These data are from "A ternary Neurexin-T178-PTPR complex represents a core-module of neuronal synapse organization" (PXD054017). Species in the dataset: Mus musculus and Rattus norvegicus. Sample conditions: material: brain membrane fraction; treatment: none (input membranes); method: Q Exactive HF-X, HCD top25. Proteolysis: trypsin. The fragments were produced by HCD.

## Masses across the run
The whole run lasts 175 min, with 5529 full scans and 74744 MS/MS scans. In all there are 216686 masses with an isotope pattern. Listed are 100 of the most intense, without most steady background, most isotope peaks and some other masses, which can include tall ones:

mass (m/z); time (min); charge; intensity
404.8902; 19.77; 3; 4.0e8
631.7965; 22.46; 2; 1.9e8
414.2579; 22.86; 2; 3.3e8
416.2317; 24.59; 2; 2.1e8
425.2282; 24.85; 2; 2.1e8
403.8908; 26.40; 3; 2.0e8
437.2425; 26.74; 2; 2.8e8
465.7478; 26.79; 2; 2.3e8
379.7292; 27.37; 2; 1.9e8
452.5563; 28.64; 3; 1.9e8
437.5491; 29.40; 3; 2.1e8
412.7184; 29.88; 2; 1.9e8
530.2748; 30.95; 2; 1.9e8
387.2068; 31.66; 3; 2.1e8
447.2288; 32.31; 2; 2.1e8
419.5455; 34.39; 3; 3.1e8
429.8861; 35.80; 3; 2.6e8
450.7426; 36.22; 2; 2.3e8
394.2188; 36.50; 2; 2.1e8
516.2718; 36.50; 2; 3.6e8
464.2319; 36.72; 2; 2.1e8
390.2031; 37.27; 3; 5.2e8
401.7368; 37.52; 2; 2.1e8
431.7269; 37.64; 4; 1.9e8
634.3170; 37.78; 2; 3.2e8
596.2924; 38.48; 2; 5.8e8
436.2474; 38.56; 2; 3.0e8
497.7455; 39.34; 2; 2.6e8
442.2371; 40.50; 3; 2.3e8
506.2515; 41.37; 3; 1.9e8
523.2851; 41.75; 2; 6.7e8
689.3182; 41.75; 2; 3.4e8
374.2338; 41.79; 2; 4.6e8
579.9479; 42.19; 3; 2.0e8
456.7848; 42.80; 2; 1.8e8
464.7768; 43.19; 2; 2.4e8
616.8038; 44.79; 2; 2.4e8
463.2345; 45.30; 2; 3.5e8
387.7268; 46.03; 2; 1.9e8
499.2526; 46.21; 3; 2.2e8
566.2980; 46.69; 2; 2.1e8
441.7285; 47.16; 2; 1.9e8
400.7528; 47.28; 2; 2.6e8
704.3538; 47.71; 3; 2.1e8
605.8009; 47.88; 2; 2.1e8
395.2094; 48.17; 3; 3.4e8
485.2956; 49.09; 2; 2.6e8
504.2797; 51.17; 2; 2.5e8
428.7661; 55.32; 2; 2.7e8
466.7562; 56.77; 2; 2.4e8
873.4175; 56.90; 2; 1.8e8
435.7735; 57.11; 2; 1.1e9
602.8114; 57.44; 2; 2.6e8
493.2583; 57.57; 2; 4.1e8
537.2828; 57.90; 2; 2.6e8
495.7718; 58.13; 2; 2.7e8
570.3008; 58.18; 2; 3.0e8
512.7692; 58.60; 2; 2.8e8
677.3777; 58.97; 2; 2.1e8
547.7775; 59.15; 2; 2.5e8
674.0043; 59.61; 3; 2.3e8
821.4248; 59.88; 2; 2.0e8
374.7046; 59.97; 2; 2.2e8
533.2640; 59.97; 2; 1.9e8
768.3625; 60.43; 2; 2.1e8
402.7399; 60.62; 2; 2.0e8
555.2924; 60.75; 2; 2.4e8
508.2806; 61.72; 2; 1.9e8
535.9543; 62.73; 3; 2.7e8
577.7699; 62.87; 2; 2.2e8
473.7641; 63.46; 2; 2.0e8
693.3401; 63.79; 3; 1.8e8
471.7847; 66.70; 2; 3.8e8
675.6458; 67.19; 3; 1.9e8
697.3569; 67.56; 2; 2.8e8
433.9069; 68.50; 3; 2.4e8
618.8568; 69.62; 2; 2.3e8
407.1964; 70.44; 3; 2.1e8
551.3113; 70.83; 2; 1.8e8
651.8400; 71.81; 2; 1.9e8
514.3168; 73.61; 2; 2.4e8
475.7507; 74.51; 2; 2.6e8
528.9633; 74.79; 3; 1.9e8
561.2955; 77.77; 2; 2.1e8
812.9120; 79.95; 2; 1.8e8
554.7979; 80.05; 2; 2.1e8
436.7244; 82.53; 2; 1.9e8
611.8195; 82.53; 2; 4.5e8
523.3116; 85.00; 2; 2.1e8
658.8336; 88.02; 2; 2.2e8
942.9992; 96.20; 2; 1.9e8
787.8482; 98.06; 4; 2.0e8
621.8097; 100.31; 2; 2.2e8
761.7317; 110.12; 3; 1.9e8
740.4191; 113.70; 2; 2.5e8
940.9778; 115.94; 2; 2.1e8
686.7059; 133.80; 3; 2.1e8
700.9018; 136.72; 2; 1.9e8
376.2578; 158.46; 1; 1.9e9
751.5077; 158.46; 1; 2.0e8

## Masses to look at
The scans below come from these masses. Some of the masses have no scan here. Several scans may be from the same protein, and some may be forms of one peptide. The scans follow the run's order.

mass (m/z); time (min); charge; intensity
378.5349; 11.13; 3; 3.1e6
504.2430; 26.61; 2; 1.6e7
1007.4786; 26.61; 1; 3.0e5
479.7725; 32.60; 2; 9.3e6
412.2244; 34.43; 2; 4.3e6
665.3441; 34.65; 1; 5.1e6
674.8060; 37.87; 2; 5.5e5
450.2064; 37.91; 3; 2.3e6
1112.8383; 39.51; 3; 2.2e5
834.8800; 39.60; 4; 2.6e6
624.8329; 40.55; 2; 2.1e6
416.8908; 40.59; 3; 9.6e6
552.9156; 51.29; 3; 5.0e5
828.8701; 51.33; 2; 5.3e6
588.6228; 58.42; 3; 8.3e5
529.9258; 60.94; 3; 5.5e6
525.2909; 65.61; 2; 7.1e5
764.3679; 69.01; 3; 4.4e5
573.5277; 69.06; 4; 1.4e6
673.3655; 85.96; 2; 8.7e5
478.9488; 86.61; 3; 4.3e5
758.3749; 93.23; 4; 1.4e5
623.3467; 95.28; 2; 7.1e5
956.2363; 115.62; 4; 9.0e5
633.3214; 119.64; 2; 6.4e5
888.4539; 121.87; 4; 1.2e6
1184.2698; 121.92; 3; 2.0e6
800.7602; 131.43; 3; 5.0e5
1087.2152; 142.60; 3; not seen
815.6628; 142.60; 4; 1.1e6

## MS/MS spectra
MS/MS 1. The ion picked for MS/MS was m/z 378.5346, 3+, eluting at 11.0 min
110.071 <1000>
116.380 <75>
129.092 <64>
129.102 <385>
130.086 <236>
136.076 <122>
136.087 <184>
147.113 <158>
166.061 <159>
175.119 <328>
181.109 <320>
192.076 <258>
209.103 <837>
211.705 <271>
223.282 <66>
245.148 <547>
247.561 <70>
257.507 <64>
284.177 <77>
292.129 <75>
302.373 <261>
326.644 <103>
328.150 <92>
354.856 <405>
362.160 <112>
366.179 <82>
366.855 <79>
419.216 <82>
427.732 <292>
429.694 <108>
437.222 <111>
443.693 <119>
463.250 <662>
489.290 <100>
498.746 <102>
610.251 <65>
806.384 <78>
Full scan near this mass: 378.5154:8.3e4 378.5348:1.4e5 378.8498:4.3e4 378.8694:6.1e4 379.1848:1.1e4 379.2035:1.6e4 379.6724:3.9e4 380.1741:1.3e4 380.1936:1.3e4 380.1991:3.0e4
Likeliest peptide: AHAHLDTGRR
ID confidence: 60%
Source protein: Neutral alpha-glucosidase AB (Ganab, Q8BHN3), if the peptide is right
Interpreted peaks:
y(1)	175.119
y(4)	489.290
y(4)^2	245.148
y(7)^2	427.732
y(8)^2	463.250
y(9)^3	354.856
b(2)	209.103
y(7)-17^2	419.216
a(2)	181.109
int. HLD	366.179
immonium H	110.071

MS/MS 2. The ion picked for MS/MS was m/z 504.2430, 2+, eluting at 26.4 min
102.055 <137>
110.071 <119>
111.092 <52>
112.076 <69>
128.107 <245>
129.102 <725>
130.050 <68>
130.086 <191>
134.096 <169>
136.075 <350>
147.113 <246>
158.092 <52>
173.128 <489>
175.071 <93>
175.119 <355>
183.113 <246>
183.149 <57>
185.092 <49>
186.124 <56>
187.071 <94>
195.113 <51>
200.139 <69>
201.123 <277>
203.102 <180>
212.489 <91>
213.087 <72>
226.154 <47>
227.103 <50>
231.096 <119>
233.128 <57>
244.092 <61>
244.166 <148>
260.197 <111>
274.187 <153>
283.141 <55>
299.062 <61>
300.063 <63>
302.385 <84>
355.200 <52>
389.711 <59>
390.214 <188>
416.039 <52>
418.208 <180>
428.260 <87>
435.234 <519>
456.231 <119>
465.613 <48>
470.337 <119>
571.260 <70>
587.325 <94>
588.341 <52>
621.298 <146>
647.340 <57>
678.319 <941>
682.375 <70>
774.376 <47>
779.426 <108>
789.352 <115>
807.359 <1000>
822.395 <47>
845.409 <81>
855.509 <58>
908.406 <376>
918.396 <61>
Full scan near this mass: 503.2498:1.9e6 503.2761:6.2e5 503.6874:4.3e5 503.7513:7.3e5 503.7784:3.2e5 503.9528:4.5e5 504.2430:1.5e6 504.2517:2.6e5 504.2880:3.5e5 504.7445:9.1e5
Likeliest peptide: VTEGGEPYR
ID confidence: 95%
Source protein: Neutral alpha-glucosidase AB (Ganab, Q8BHN3)
Interpreted peaks:
y(1)	175.119
y(3)	435.234
y(5)	621.298
y(6)	678.319
y(7)	807.359
y(8)	908.406
b(2)	201.123
y(1)-17	158.092
y(3)-17	418.208
y(7)-18	789.352
b(2)-18	183.113
a(2)	173.128
int. EG	187.071
int. TE-28	203.102
int. TE-18	213.087
int. EP	227.103
int. TE	231.096
int. EGG	244.092
immonium E	102.055
immonium Y	136.075

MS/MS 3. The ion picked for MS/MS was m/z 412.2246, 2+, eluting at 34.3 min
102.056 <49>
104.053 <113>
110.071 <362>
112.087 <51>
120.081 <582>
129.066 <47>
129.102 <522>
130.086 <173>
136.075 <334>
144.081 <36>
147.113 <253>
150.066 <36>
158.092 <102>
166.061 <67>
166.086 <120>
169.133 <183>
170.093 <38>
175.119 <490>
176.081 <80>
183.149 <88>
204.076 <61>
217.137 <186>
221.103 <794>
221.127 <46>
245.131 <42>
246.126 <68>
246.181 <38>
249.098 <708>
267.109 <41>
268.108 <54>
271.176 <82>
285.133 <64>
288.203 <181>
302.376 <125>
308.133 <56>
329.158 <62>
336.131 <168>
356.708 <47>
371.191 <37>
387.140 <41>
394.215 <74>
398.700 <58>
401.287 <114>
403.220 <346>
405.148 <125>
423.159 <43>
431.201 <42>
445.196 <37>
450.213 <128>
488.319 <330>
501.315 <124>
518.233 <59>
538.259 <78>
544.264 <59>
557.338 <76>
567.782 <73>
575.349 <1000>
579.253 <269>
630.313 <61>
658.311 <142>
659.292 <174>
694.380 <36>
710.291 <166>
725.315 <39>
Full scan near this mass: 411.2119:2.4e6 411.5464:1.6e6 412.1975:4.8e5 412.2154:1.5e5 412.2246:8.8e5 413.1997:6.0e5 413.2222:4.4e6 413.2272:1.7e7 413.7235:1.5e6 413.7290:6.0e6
Likeliest peptide: (-17.03)-QHSSILR
ID confidence: 99%
Source protein: Calsyntenin-1 (Clstn1, Q9EPL2)
Interpreted peaks:
y(1)	175.119
y(2)	288.203
y(3)	401.287
y(4)	488.319
y(5)	575.349
y(6)^2	356.708
b(2)	249.098
b(3)	336.131
b(4)	423.159
y(1)-17	158.092
y(2)-17	271.176
y(5)-18	557.338
b(4)-18	405.148
b(5)-18	518.233
a(2)	221.103
a(3)	308.133
precursor-18^2	403.220
immonium H	110.071
immonium R-17	112.087

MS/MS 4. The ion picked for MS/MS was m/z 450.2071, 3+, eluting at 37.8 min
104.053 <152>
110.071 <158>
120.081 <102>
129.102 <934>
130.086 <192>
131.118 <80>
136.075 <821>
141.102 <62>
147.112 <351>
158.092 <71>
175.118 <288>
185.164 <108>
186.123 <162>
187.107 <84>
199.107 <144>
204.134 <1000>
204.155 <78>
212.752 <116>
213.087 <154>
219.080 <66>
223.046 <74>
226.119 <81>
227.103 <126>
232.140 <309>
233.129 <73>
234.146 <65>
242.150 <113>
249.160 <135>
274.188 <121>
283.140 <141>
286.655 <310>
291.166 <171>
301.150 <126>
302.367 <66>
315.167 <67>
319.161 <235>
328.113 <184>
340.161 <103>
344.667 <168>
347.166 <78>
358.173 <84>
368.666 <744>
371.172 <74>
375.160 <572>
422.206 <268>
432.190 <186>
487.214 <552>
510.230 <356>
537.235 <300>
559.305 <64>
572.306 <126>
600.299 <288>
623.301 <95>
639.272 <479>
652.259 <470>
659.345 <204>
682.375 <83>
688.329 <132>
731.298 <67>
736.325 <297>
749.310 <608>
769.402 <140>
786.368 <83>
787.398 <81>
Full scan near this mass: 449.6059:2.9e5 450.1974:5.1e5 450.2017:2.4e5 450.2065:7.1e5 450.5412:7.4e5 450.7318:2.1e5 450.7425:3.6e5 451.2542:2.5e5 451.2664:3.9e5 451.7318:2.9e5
Likeliest peptide: GDKGEIPDDMGSK
ID confidence: 99%
Source protein: Disks large homolog 1 (Dlg1, Q811D0)
Interpreted peaks:
y(1)	147.112
y(2)	234.146
y(3)	291.166
y(4)	422.206
y(5)	537.235
y(6)	652.259
y(7)	749.310
y(7)^2	375.160
b(3)	301.150
b(4)	358.173
b(5)	487.214
b(6)	600.299
y(1)-18	129.102
y(1)-17	130.086
y(7)-18	731.298
b(3)-18	283.140
b(4)-18	340.161
a(6)	572.306
int. KGE	315.167
int. PDD	328.113
immonium M	104.053

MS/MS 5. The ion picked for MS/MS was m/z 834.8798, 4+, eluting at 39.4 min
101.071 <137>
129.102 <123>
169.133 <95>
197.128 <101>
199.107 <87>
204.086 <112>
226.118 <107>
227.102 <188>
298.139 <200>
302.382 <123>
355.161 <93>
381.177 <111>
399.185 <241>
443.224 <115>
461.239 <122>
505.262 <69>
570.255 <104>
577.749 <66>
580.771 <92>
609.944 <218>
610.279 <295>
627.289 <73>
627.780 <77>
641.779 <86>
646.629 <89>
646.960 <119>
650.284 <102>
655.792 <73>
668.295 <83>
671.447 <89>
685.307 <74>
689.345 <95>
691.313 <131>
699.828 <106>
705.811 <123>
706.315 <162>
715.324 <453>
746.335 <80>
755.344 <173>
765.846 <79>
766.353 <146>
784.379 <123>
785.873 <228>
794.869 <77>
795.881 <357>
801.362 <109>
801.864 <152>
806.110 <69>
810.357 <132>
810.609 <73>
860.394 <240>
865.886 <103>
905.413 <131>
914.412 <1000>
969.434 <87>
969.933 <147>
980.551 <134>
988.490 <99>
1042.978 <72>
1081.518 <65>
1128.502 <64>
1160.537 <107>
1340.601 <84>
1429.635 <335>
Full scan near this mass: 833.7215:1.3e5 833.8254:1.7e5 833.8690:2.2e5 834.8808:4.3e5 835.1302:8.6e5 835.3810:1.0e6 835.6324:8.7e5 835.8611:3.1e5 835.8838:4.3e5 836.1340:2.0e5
Likeliest peptide: VPQESKDPAEGN(+0.98)GAQPEATPGDGDKPEETQEK
ID confidence: 90%
Source protein: Neutral alpha-glucosidase AB (Ganab, Q8BHN3)
Interpreted peaks:
y(4)	505.262
y(7)	860.394
y(8)	988.490
y(10)	1160.537
y(10)^2	580.771
y(13)	1429.635
y(13)^2	715.324
y(14)^2	765.846
y(15)^2	801.362
y(16)^2	865.886
y(17)^2	914.412
y(17)^3	609.944
y(22)^2	1128.502
b(2)	197.128
b(7)	784.379
b(10)	1081.518
b(12)^2	627.289
b(13)^2	655.792
b(14)^2	691.313
b(15)^2	755.344
y(1)-18	129.102
y(13)-18^2	706.315
y(17)-18^2	905.413
y(18)-18^2	969.434
y(18)-17^2	969.933
b(16)-18^2	794.869
a(2)	169.133
int. TP	199.107
int. PQ	226.118
int. PE	227.102
int. PAE	298.139
int. PQE	355.161
int. PEAT	399.185
int. PGDGDK	570.255
int. PQESKD	685.307
immonium Q	101.071
y(17)^3 isotope	610.279
b(12)^2 isotope	627.780
y(14)^2 isotope	766.353
y(15)^2 isotope	801.864

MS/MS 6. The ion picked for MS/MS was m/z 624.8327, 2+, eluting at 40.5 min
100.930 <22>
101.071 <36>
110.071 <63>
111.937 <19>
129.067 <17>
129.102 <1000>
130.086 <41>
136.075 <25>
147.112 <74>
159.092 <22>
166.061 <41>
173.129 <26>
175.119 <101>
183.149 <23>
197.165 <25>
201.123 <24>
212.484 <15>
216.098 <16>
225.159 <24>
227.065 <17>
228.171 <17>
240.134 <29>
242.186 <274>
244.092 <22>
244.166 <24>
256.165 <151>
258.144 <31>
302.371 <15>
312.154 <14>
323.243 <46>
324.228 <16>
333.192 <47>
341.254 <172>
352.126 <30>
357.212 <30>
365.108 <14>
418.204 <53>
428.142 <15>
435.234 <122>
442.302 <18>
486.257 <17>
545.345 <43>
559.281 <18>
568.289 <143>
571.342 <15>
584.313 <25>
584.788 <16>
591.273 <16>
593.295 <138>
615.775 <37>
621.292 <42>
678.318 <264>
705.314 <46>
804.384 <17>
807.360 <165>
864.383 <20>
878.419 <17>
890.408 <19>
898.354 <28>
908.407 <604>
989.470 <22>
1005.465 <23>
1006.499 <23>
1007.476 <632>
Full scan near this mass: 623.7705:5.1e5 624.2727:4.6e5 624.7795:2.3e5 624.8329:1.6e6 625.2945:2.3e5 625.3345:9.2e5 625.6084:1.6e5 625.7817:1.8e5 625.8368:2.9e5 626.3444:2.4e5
Relative to scan 2, this peptide measures about 241.18 Da heavier. Shared peaks include scan 2's y(1), y(3), y(5), y(6), y(7) and y(8). Moved by the same mass: that scan's b(2) to 442.302 (b(4) here).
Likeliest peptide: LKVTEGGEPYR
ID confidence: 99%
Source protein: Neutral alpha-glucosidase AB (Ganab, Q8BHN3)
Interpreted peaks:
y(1)	175.119
y(3)	435.234
y(5)	621.292
y(6)	678.318
y(7)	807.360
y(8)	908.407
y(9)	1007.476
y(10)^2	568.289
b(2)	242.186
b(3)	341.254
b(4)	442.302
b(5)	571.342
y(3)-17	418.204
y(9)-18	989.470
y(10)-18^2	559.281
b(2)-17	225.159
b(3)-18	323.243
b(3)-17	324.228
int. VT-28	173.129
int. VT	201.123
int. KV	228.171
int. EGG	244.092
immonium Y	136.075

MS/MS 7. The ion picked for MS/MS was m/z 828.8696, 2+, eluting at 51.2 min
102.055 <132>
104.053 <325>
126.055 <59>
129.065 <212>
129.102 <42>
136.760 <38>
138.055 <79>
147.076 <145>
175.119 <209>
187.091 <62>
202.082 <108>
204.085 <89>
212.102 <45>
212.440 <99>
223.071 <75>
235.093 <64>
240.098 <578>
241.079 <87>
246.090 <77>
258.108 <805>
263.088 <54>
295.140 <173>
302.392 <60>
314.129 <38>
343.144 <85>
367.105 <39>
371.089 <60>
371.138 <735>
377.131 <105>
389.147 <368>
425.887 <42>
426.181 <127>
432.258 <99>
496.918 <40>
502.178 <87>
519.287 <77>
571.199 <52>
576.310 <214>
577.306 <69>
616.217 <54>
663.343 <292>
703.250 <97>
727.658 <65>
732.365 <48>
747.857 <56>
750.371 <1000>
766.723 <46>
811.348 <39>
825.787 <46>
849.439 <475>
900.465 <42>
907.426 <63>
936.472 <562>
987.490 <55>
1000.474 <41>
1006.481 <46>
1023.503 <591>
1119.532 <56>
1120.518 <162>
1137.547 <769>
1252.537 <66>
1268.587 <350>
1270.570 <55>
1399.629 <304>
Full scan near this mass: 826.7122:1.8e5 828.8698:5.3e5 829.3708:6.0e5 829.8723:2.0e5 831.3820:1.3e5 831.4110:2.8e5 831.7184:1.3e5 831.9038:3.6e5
Likeliest peptide: EQMMNSSVSSGSGSLR
ID confidence: 99%
Source protein: Disks large homolog 1 (Dlg1, Q811D0)
Interpreted peaks:
y(1)	175.119
y(4)	432.258
y(5)	519.287
y(6)	576.310
y(7)	663.343
y(8)	750.371
y(9)	849.439
y(10)	936.472
y(11)	1023.503
y(12)	1137.547
y(13)	1268.587
y(14)	1399.629
b(2)	258.108
b(3)	389.147
y(8)-18	732.365
y(11)-17	1006.481
y(12)-18	1119.532
y(12)-17	1120.518
b(2)-18	240.098
b(2)-17	241.079
b(3)-18	371.138
b(4)-18	502.178
b(5)-18	616.217
b(6)-18	703.250
a(1)	102.055
int. NS	202.082
int. MM-28	235.093
int. MN	246.090
int. MM	263.088
int. MMN	377.131
immonium M	104.053
y(6) isotope	577.306

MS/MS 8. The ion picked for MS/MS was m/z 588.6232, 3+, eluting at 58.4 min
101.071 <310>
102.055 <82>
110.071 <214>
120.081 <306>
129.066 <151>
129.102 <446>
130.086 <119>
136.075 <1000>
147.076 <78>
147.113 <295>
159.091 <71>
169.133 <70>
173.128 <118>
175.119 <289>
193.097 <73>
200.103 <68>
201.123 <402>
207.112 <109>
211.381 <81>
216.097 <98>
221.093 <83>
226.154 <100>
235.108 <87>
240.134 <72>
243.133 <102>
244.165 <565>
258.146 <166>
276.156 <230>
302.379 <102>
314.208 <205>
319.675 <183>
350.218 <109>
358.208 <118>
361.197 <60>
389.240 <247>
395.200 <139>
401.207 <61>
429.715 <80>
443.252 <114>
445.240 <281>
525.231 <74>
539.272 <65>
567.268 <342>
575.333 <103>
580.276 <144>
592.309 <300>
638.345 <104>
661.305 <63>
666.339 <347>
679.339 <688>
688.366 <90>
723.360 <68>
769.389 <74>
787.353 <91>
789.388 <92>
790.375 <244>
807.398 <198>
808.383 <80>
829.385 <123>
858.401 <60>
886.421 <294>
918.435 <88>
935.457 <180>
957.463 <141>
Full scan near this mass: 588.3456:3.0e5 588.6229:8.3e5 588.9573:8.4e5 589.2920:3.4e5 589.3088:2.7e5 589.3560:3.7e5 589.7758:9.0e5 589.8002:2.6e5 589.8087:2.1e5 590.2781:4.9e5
Likeliest peptide: VLHGC(+57.02)VYGAQSFSNPK
ID confidence: 99%
Source protein: Ral GTPase-activating protein subunit alpha-1 (Ralgapa1, Q6GYP7)
Interpreted peaks:
y(1)	147.113
y(2)	244.165
y(3)	358.208
y(4)	445.240
y(5)	592.309
y(6)	679.339
y(7)	807.398
y(9)	935.457
b(3)	350.218
b(5)	567.268
b(6)	666.339
b(8)	886.421
b(9)	957.463
y(1)-18	129.102
y(1)-17	130.086
y(2)-18	226.154
y(7)-18	789.388
y(7)-17	790.375
y(7)-18^2	395.200
y(9)-17	918.435
a(5)	539.272
a(6)	638.345
int. GA	129.066
int. YG-28	193.097
int. AQ	200.103
int. SF-28	207.112
int. QS	216.097
int. YG	221.093
int. SF	235.108
immonium Q	101.071
immonium H	110.071
immonium F	120.081
immonium Y	136.075

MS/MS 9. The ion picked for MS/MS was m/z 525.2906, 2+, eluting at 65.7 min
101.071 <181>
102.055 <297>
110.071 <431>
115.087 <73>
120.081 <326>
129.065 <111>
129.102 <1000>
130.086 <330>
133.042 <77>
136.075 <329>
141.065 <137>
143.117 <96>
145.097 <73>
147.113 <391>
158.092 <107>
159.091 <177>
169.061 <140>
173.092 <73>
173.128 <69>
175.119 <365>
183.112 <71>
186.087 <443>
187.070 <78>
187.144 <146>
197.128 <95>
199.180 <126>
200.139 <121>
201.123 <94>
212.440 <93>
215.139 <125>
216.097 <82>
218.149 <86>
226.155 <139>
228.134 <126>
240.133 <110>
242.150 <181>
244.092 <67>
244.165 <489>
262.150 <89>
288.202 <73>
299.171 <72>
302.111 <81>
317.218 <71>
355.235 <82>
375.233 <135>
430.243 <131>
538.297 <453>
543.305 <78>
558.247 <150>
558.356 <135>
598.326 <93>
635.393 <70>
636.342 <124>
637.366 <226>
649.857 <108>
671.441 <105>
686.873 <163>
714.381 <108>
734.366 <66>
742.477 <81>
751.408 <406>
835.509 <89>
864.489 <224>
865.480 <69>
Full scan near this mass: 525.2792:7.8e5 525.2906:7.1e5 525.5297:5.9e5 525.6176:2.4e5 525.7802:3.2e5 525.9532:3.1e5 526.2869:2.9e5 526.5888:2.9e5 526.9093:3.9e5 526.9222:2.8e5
Likeliest peptide: ANLNVYISR
ID confidence: 99%
Source protein: Ral GTPase-activating protein subunit alpha-1 (Ralgapa1, Q6GYP7)
Interpreted peaks:
y(1)	175.119
y(2)	262.150
y(3)	375.233
y(4)	538.297
y(5)	637.366
y(6)	751.408
y(7)	864.489
b(2)	186.087
b(3)	299.171
b(2)-17	169.061
a(2)	158.092
immonium Y	136.075
y(7) isotope	865.480

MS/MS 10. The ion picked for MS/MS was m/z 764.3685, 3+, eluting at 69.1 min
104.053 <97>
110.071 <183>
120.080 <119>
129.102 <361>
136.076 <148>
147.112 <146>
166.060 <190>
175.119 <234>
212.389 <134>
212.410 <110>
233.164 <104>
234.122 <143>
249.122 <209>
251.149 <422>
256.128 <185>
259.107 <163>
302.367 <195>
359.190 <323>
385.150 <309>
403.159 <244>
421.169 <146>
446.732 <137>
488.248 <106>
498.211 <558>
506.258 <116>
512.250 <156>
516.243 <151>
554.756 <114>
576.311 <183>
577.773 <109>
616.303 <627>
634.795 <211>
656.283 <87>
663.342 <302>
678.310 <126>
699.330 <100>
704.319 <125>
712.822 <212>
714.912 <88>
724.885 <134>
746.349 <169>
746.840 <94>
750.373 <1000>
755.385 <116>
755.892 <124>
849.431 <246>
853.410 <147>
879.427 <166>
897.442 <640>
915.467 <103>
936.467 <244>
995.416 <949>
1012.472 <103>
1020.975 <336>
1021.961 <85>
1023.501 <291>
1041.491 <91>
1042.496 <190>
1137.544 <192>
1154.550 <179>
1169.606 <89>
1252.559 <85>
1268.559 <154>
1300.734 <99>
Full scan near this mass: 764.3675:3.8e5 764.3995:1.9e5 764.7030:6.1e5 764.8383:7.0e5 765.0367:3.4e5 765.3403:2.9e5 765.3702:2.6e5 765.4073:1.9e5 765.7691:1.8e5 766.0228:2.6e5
Against scan 7, the neutral mass is about 634.36 Da heavier. The peaks in common include that scan's y(1), y(6), y(7), y(8), y(9), y(10) and y(12). Shifted by that mass: that scan's b(3) to 1023.501 (b(8) here).
Likeliest peptide: IHDLREQMMNSSVSSGSGSLR
ID confidence: 99%
Source protein: Disks large homolog 1 (Dlg1, Q811D0)
Interpreted peaks:
y(1)	175.119
y(6)	576.311
y(7)	663.342
y(8)	750.373
y(9)	849.431
y(10)	936.467
y(12)	1137.544
y(19)^2	1020.975
b(2)	251.149
b(7)^2	446.732
b(8)	1023.501
b(8)^2	512.250
b(9)	1154.550
b(9)^2	577.773
b(10)	1268.559
b(10)^2	634.795
b(11)^2	678.310
y(19)-17^2	1012.472
b(12)-18^2	712.822
immonium M	104.053
immonium H	110.071

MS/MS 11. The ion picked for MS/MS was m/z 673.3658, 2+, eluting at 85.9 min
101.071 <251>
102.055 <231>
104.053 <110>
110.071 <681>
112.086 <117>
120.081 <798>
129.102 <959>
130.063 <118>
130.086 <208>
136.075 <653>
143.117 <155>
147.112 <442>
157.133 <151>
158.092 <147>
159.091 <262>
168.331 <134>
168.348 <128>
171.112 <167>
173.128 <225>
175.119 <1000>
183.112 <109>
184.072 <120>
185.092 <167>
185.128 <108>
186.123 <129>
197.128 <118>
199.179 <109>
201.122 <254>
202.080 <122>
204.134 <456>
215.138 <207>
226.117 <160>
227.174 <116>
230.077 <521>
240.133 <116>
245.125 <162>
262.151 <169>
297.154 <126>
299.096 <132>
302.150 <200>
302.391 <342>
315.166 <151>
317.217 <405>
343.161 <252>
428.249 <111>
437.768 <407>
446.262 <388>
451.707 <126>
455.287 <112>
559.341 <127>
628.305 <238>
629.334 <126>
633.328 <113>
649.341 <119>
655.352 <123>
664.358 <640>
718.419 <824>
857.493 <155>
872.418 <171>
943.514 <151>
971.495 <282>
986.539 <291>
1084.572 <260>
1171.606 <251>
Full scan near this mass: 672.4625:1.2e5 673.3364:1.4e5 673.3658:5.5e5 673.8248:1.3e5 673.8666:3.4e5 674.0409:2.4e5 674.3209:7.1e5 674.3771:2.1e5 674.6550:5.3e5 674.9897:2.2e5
Likeliest peptide: (+27.99)-SGGIERPFVLSR
ID confidence: 50%
Other possibilities: S(+27.99)GGIERPFVLSR (30%)
Source protein: Neutral alpha-glucosidase AB (Ganab, Q8BHN3), if the peptide is right
Interpreted peaks (first sequence):
y(1)	175.119
y(2)	262.151
y(6)	718.419
y(7)^2	437.768
b(3)	230.077
b(4)	343.161
b(6)	628.305
b(8)	872.418
b(9)	971.495
b(10)	1084.572
b(11)	1171.606
y(1)-17	158.092
y(2)-17	245.125
y(7)-17	857.493
y(8)-17	986.539
a(3)	202.080
a(4)	315.166
precursor-18^2	664.358
int. GI-28	143.117
int. GI	171.112
int. LS-28	173.128
int. LS-18	183.112
int. LS	201.122
immonium E	102.055
immonium R-17	112.086
immonium F	120.081

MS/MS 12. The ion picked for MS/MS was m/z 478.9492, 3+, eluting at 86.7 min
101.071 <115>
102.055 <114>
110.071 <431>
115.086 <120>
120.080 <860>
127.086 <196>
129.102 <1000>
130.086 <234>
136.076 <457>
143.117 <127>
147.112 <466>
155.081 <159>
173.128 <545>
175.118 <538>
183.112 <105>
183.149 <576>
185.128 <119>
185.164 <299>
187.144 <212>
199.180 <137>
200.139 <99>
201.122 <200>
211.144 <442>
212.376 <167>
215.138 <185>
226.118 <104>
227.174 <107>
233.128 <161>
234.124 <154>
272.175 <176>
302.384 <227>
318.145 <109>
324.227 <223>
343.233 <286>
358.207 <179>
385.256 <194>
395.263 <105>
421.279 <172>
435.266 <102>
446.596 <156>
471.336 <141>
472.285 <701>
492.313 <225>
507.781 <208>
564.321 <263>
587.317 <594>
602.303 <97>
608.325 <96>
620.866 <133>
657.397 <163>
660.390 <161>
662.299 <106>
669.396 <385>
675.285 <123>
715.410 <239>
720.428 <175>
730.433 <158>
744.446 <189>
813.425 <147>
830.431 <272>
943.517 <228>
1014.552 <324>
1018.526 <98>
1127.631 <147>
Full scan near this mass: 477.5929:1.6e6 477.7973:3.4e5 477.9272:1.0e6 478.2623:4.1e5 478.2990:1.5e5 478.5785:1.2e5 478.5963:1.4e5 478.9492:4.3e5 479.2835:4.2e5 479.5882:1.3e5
Likeliest peptide: PPLIALDKDSPLR
ID confidence: 99%
Source protein: Calsyntenin-1 (Clstn1, Q9EPL2)
Interpreted peaks:
y(1)	175.118
y(3)	385.256
y(4)	472.285
y(5)	587.317
y(6)	715.410
y(6)^2	358.207
y(7)	830.431
y(8)	943.517
y(9)	1014.552
y(9)^2	507.781
y(10)	1127.631
y(10)^2	564.321
y(11)^2	620.866
y(12)^2	669.396
y(12)^3	446.596
b(4)	421.279
b(5)	492.313
b(7)	720.428
y(12)-18^2	660.390
int. PLI	324.227
int. PLIA	395.263

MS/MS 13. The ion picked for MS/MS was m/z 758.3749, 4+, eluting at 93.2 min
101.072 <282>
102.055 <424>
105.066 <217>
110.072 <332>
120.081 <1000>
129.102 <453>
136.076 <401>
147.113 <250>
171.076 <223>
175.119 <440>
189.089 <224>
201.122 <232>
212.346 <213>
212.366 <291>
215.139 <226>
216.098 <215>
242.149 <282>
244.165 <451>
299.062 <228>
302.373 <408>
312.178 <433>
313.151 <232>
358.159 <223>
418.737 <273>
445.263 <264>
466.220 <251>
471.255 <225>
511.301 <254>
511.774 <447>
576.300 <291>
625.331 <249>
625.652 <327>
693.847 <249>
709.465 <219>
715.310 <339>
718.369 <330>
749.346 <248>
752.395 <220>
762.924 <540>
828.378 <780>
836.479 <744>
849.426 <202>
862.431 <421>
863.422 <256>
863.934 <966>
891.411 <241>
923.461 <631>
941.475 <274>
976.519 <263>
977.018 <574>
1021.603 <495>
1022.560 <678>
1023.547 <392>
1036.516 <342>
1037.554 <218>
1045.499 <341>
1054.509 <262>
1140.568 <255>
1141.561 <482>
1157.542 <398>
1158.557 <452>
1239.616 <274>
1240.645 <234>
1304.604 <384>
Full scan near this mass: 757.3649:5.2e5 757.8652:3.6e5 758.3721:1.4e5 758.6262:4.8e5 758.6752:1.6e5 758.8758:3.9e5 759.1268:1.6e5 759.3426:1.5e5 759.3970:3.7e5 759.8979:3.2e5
Likeliest peptide: DRVNDDLISEFPDKFGSC(+57.02)VPHTTRPK
ID confidence: 90%
Source protein: Disks large homolog 1 (Dlg1, Q811D0)
Interpreted peaks:
y(1)	147.113
y(2)	244.165
y(7)	836.479
y(7)^2	418.737
y(11)	1239.616
y(12)^2	693.847
y(15)^2	863.934
y(15)^3	576.300
y(16)^3	625.331
y(18)^2	1045.499
y(20)^2	1158.557
y(22)^3	849.426
b(6)	715.310
b(6)^2	358.159
b(7)	828.378
b(8)	941.475
b(8)^2	471.255
b(10)	1157.542
b(11)	1304.604
y(1)-18	129.102
y(4)-18^2	242.149
y(18)-18^2	1036.516
b(8)-18	923.461
int. IS	201.122
immonium E	102.055
immonium H	110.072
immonium F	120.081

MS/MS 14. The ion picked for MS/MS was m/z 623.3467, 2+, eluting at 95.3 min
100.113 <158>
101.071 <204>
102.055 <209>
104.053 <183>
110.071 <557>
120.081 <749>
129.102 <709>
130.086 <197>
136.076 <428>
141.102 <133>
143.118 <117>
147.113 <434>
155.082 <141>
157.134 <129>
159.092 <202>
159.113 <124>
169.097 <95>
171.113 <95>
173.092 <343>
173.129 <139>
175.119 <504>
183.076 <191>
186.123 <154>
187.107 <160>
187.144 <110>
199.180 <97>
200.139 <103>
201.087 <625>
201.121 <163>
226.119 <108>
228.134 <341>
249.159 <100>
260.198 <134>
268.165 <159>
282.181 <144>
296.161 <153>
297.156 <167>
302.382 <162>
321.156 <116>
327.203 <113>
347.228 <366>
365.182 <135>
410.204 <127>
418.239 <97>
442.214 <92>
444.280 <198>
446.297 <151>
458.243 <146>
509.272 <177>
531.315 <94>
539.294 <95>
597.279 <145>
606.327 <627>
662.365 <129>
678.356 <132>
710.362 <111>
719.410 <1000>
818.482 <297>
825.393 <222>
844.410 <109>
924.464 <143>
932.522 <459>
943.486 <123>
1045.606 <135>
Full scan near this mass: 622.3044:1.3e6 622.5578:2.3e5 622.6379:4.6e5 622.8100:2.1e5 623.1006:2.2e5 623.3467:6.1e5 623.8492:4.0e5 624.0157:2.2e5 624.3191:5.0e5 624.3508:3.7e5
Likeliest peptide: EALNVIC(+57.02)VSLK
ID confidence: 99%
Source protein: Ral GTPase-activating protein subunit alpha-1 (Ralgapa1, Q6GYP7)
Interpreted peaks:
y(1)	147.113
y(2)	260.198
y(3)	347.228
y(4)	446.297
y(5)	606.327
y(6)	719.410
y(7)	818.482
y(8)	932.522
y(9)	1045.606
b(2)	201.087
y(1)-18	129.102
y(1)-17	130.086
b(2)-18	183.076
b(3)-18	296.161
b(4)-18	410.204
b(5)-18	509.272
a(1)	102.055
a(2)	173.092
int. LNV	327.203

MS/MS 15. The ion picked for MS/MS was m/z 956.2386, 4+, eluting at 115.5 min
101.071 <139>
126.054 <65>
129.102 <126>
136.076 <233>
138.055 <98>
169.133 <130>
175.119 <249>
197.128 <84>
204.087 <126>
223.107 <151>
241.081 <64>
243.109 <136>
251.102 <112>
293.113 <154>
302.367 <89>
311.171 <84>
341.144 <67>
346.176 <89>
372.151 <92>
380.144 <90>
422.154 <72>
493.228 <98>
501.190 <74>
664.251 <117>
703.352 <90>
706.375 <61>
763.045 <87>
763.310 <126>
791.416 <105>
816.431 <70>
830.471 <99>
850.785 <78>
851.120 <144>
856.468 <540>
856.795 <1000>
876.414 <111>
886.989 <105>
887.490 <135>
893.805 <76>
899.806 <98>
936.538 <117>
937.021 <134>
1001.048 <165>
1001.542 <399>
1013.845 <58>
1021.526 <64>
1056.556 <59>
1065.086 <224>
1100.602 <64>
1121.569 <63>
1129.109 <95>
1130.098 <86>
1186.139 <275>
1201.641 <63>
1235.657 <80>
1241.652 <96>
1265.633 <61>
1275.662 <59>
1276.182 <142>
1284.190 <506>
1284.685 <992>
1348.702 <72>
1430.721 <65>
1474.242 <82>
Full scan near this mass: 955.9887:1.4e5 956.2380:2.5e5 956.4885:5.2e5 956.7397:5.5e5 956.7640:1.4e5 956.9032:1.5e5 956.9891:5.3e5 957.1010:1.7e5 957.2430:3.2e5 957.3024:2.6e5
Likeliest peptide: GGQEEYVLSYEPVNQQEVNYTRPVIILGPMKDR
ID confidence: 99%
Source protein: a variant or close relative of Disks large homolog 1 (Dlg1, Q811D0)
Interpreted peaks:
y(1)	175.119
y(6)	703.352
y(7)	816.431
y(15)^2	886.989
y(16)^2	936.538
y(17)^2	1001.048
y(18)^2	1065.086
y(19)^2	1129.109
y(20)^2	1186.139
y(21)^2	1235.657
y(22)^2	1284.190
y(22)^3	856.468
y(23)^2	1348.702
b(3)	243.109
b(4)	372.151
b(5)	501.190
b(6)	664.251
b(7)	763.310
b(8)	876.414
y(18)-17^2	1056.556
y(22)-17^2	1275.662
int. PVN	311.171
int. SYE	380.144
int. EEY	422.154
int. LSYE	493.228
immonium Q	101.071
immonium Y	136.076
y(22)^3 isotope	856.795
y(15)^2 isotope	887.490
y(22)-17^2 isotope	1276.182
y(22)^2 isotope	1284.685

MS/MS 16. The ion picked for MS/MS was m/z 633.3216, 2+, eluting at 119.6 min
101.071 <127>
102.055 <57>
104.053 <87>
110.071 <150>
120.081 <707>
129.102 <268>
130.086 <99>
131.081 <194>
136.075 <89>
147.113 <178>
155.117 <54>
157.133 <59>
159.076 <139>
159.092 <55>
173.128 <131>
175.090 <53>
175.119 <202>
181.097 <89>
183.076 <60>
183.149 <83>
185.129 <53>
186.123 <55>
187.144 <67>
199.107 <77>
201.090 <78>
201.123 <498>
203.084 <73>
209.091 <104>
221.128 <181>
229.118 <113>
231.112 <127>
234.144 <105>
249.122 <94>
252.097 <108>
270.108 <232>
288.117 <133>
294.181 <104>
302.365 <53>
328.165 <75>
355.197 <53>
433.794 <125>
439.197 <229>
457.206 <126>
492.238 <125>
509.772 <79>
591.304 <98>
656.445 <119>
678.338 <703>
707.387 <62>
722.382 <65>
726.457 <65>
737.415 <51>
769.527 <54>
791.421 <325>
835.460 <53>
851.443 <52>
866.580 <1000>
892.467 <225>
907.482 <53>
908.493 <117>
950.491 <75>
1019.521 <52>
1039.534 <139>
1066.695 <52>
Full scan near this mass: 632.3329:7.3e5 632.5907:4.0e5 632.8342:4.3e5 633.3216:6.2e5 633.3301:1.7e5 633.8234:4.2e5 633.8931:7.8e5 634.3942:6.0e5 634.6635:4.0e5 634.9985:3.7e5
Likeliest peptide: EPFTISVWMR
ID confidence: 99%
Source protein: Calsyntenin-1 (Clstn1, Q9EPL2)
Interpreted peaks:
y(1)	175.119
y(3)	492.238
y(4)	591.304
y(5)	678.338
y(6)	791.421
y(7)	892.467
y(8)	1039.534
b(2)-18	209.091
b(4)-18	457.206
a(1)	102.055
a(2)	199.107
immonium M	104.053
immonium F	120.081
immonium W	159.092
Probably co-isolated: EASIPLGILVVR (2+), giving b(2) 201.090, b(3) 288.117, y(6) 656.445, y(7) 769.527, y(8) 866.580, y(10) 1066.695

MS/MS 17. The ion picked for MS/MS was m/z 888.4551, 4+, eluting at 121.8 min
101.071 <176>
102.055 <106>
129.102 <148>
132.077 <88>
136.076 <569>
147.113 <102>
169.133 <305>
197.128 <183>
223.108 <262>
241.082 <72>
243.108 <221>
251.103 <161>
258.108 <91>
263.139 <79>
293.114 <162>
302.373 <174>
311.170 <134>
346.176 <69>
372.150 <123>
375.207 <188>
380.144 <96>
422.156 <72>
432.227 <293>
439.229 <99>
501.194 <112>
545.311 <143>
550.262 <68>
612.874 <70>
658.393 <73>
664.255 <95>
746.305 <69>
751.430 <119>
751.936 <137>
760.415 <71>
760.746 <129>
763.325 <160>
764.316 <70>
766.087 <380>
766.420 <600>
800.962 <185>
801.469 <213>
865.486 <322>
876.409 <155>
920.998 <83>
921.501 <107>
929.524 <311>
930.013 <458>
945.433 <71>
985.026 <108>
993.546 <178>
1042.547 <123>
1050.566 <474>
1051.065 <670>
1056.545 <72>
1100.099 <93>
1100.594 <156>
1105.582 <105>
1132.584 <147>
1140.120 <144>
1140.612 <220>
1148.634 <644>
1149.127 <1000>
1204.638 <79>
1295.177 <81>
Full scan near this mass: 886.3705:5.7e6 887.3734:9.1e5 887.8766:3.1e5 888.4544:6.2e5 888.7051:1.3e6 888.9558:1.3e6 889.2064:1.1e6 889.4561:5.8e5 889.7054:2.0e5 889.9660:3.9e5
Compared with scan 15, the neutral mass is about 271.13 Da lighter. The peaks in common include scan 15's b(3), b(4), b(5), b(6), b(7) and b(8). Moved by the same mass, divided by the ion's charge: scan 15's y(6) to 432.227 (y(4) here), y(15)^2 to 751.430 (y(13)^2 here), y(16)^2 to 800.962 (y(14)^2 here), y(17)^2 to 865.486 (y(15)^2 here), y(19)^2 to 993.546 (y(17)^2 here).
Likeliest peptide: GGQEEYVLSYEPVNQQEVNYTRPVIILGPMK
ID confidence: 99%
Source protein: a variant or close relative of Disks large homolog 1 (Dlg1, Q811D0)
Interpreted peaks:
y(1)	147.113
y(3)	375.207
y(4)	432.227
y(5)	545.311
y(6)	658.393
y(11)^2	612.874
y(13)^2	751.430
y(14)^2	800.962
y(15)^2	865.486
y(17)^2	993.546
y(18)^2	1050.566
y(19)^2	1100.099
y(20)^2	1148.634
y(20)^3	766.087
b(3)	243.108
b(4)	372.150
b(5)	501.194
b(6)	664.255
b(7)	763.325
b(8)	876.409
y(1)-18	129.102
y(16)-17^2	920.998
y(17)-17^2	985.026
y(20)-17^2	1140.120
y(21)-17^2	1204.638
b(7)-17	746.305
b(9)-18	945.433
int. PV-28	169.133
int. PV	197.128
int. SY-28	223.108
int. SY	251.103
int. QE	258.108
int. YV	263.139
int. EY	293.114
int. PVN	311.170
int. SYE	380.144
int. EEY	422.156
int. PVNQ	439.229
immonium Q	101.071
immonium E	102.055
immonium Y	136.076
y(13)^2 isotope	751.936
b(7) isotope	764.316
y(20)^3 isotope	766.420
y(14)^2 isotope	801.469
y(16)-17^2 isotope	921.501
y(18)^2 isotope	1051.065
y(19)^2 isotope	1100.594
y(20)-17^2 isotope	1140.612
y(20)^2 isotope	1149.127

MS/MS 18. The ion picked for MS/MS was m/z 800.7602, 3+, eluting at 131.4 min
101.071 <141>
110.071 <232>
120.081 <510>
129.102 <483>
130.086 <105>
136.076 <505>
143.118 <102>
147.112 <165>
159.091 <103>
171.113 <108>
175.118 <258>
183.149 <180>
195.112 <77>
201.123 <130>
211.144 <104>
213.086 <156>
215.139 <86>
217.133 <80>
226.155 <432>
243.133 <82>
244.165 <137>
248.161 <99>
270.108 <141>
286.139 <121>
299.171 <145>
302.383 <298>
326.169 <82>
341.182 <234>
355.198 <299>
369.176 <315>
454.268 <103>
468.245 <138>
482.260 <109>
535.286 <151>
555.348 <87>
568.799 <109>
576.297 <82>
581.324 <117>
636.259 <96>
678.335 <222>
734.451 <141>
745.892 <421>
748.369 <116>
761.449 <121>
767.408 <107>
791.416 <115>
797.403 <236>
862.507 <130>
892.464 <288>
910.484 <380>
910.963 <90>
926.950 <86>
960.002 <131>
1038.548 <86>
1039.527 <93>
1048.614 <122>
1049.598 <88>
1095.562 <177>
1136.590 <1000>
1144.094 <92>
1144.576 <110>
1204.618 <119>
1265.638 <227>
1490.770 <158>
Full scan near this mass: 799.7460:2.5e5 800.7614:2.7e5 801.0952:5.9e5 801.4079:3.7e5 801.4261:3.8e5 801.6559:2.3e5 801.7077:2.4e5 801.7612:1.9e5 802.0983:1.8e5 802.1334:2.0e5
Against scan 16, this peptide measures about 1134.63 Da heavier. Shared peaks include scan 16's y(1), y(5), y(6), y(7) and y(8).
Likeliest peptide: IPDGVVTLDPKEPFTISVWMR
ID confidence: 99%
Source protein: Calsyntenin-1 (Clstn1, Q9EPL2)
Interpreted peaks:
y(1)	175.118
y(5)	678.335
y(6)	791.416
y(7)	892.464
y(8)	1039.527
y(9)	1136.590
y(9)^2	568.799
y(10)	1265.638
y(12)	1490.770
y(12)^2	745.892
y(16)^2	960.002
y(19)^2	1095.562
y(20)^2	1144.094
b(2)	211.144
b(3)	326.169
b(5)	482.260
b(6)	581.324
b(9)	910.484
a(2)	183.149
a(5)	454.268
int. VT	201.123
int. PD	213.086
int. TL	215.139
int. PK	226.155
int. PDG	270.108
int. DPK	341.182
int. PKE	355.198
int. PDGV	369.176
int. PDGVV	468.245
immonium F	120.081
immonium W	159.091

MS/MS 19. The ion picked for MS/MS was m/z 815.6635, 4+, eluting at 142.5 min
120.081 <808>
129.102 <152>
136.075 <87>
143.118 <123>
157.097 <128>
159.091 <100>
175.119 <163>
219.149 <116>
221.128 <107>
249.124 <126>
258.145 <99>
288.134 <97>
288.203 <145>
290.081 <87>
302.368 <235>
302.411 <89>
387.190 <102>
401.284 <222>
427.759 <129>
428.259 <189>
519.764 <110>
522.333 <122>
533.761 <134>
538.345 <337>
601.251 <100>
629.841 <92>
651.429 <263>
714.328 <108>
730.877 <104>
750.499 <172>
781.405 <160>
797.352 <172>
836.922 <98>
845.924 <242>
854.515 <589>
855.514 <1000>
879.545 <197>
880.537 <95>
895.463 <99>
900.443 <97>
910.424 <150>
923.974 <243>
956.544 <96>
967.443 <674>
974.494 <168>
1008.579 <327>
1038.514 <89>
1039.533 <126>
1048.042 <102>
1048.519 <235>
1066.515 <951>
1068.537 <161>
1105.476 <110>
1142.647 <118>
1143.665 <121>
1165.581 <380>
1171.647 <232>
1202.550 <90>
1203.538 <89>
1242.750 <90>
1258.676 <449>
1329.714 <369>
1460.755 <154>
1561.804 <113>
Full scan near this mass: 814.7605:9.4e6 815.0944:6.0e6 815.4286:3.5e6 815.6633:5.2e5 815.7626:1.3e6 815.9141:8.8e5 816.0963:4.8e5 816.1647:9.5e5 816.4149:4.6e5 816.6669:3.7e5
Likeliest peptide: GIEASHSDLGVVFTGVETMASYEEVLHLLR
ID confidence: 99%
Source protein: Calsyntenin-1 (Clstn1, Q9EPL2)
Interpreted peaks:
y(1)	175.119
y(2)	288.203
y(3)	401.284
y(4)	538.345
y(5)	651.429
y(6)	750.499
y(7)	879.545
y(8)	1008.579
y(9)	1171.647
y(10)	1258.676
y(10)^2	629.841
y(11)	1329.714
y(12)	1460.755
y(12)^2	730.877
y(13)	1561.804
y(13)^2	781.405
y(14)^2	845.924
y(15)^2	895.463
y(16)^2	923.974
y(17)^2	974.494
b(9)	910.424
b(10)	967.443
b(11)	1066.515
b(11)^2	533.761
b(12)	1165.581
b(18)^2	900.443
y(14)-18^2	836.922
a(2)	143.118
a(11)	1038.514
int. GV-28	129.102
int. GV	157.097
int. FT-28	221.128
int. FT	249.124
int. TGV	258.145
int. TGVE	387.190
immonium F	120.081
immonium Y	136.075
y(7) isotope	880.537

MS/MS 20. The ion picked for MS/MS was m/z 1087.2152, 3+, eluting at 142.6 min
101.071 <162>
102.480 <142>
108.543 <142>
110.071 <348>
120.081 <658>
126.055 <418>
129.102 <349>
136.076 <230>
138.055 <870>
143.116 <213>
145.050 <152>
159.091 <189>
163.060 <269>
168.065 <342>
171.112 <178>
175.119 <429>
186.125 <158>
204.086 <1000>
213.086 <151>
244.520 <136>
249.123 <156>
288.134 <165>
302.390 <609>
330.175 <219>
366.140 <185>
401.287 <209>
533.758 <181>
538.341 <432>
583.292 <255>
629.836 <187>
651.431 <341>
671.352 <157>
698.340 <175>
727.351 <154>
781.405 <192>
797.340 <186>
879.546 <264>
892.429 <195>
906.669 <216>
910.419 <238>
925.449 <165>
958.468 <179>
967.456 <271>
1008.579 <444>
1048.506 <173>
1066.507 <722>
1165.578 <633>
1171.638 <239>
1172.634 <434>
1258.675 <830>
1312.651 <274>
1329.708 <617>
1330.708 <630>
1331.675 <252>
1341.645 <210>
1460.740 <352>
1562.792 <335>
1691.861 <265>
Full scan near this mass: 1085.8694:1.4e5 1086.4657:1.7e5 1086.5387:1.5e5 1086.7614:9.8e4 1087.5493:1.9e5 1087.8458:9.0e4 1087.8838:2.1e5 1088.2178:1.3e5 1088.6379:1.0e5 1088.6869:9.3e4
Same neutral mass as scan 19, at another charge and at about the same time. Shared peaks include scan 19's y(7), y(8), y(9), y(10), y(10)^2, y(11), y(12) and y(13)^2.
Likeliest peptide: GIEASHSDLGVVFTGVETMASYEEVLHLLR
ID confidence: 99%
Source protein: Calsyntenin-1 (Clstn1, Q9EPL2)
Interpreted peaks:
y(1)	175.119
y(3)	401.287
y(4)	538.341
y(5)	651.431
y(7)	879.546
y(8)	1008.579
y(9)	1171.638
y(10)	1258.675
y(10)^2	629.836
y(11)	1329.708
y(12)	1460.740
y(13)^2	781.405
b(2)	171.112
b(8)	797.340
b(9)	910.419
b(10)	967.456
b(11)	1066.507
b(11)^2	533.758
b(12)	1165.578
b(12)^2	583.292
b(13)	1312.651
b(9)-18	892.429
b(11)-18	1048.506
b(14)-18^2	698.340
a(2)	143.116
int. FT	249.123
immonium H	110.071
immonium F	120.081
immonium Y	136.076
y(11) isotope	1330.708

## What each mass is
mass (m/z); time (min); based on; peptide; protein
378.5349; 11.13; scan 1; AHAHLDTGRR (uncertain); Ganab, if the peptide is right
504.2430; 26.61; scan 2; VTEGGEPYR; Ganab
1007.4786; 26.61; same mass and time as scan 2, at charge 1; VTEGGEPYR; Ganab
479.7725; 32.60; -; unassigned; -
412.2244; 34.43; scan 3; (-17.03)-QHSSILR; Clstn1
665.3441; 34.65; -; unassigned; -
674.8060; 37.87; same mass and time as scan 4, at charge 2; GDKGEIPDDMGSK; Dlg1
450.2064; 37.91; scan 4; GDKGEIPDDMGSK; Dlg1
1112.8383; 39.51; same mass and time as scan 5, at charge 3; VPQESKDPAEGN(+0.98)GAQPEATPGDGDKPEETQEK; Ganab
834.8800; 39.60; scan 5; VPQESKDPAEGN(+0.98)GAQPEATPGDGDKPEETQEK; Ganab
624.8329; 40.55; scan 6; LKVTEGGEPYR; Ganab
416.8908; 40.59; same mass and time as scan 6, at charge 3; LKVTEGGEPYR; Ganab
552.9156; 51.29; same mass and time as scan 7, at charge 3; EQMMNSSVSSGSGSLR; Dlg1
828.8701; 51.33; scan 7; EQMMNSSVSSGSGSLR; Dlg1
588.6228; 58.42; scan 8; VLHGC(+57.02)VYGAQSFSNPK; Ralgapa1
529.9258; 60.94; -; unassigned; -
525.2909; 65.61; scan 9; ANLNVYISR; Ralgapa1
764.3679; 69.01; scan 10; IHDLREQMMNSSVSSGSGSLR; Dlg1
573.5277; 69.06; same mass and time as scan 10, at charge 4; IHDLREQMMNSSVSSGSGSLR; Dlg1
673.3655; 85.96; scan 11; (+27.99)-SGGIERPFVLSR (only a guess); Ganab, if the peptide is right
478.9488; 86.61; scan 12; PPLIALDKDSPLR; Clstn1
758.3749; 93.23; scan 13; DRVNDDLISEFPDKFGSC(+57.02)VPHTTRPK; Dlg1
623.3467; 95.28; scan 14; EALNVIC(+57.02)VSLK; Ralgapa1
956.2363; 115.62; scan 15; GGQEEYVLSYEPVNQQEVNYTRPVIILGPMKDR; a variant or close relative of Dlg1
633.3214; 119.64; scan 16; EPFTISVWMR; Clstn1
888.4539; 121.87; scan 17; GGQEEYVLSYEPVNQQEVNYTRPVIILGPMK; a variant or close relative of Dlg1
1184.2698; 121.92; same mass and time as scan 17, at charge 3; GGQEEYVLSYEPVNQQEVNYTRPVIILGPMK; a variant or close relative of Dlg1
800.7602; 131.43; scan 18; IPDGVVTLDPKEPFTISVWMR; Clstn1
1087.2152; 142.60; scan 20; GIEASHSDLGVVFTGVETMASYEEVLHLLR; Clstn1
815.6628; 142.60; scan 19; GIEASHSDLGVVFTGVETMASYEEVLHLLR; Clstn1

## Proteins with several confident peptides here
- Scans 2, 5 and 6: 3 peptides of Neutral alpha-glucosidase AB (Ganab, Q8BHN3). These scans cover residues 186-217 and 268-278 of its 944 residues. Scans 1 and 11 may belong here too.
- Scans 3, 12, 16, 18, 19 and 20: 5 peptides of Calsyntenin-1 (Clstn1, Q9EPL2). These scans cover residues 57-69, 178-184, 373-393 and 747-776 of its 979 residues.
- Scans 4, 7, 10, 13, 15 and 17: 6 peptides of Disks large homolog 1 (Dlg1, Q811D0) or of its close relatives.
- Scans 8, 9 and 14: 3 peptides of Ral GTPase-activating protein subunit alpha-1 (Ralgapa1, Q6GYP7). These scans cover residues 630-638, 1315-1325 and 1431-1446 of its 2035 residues.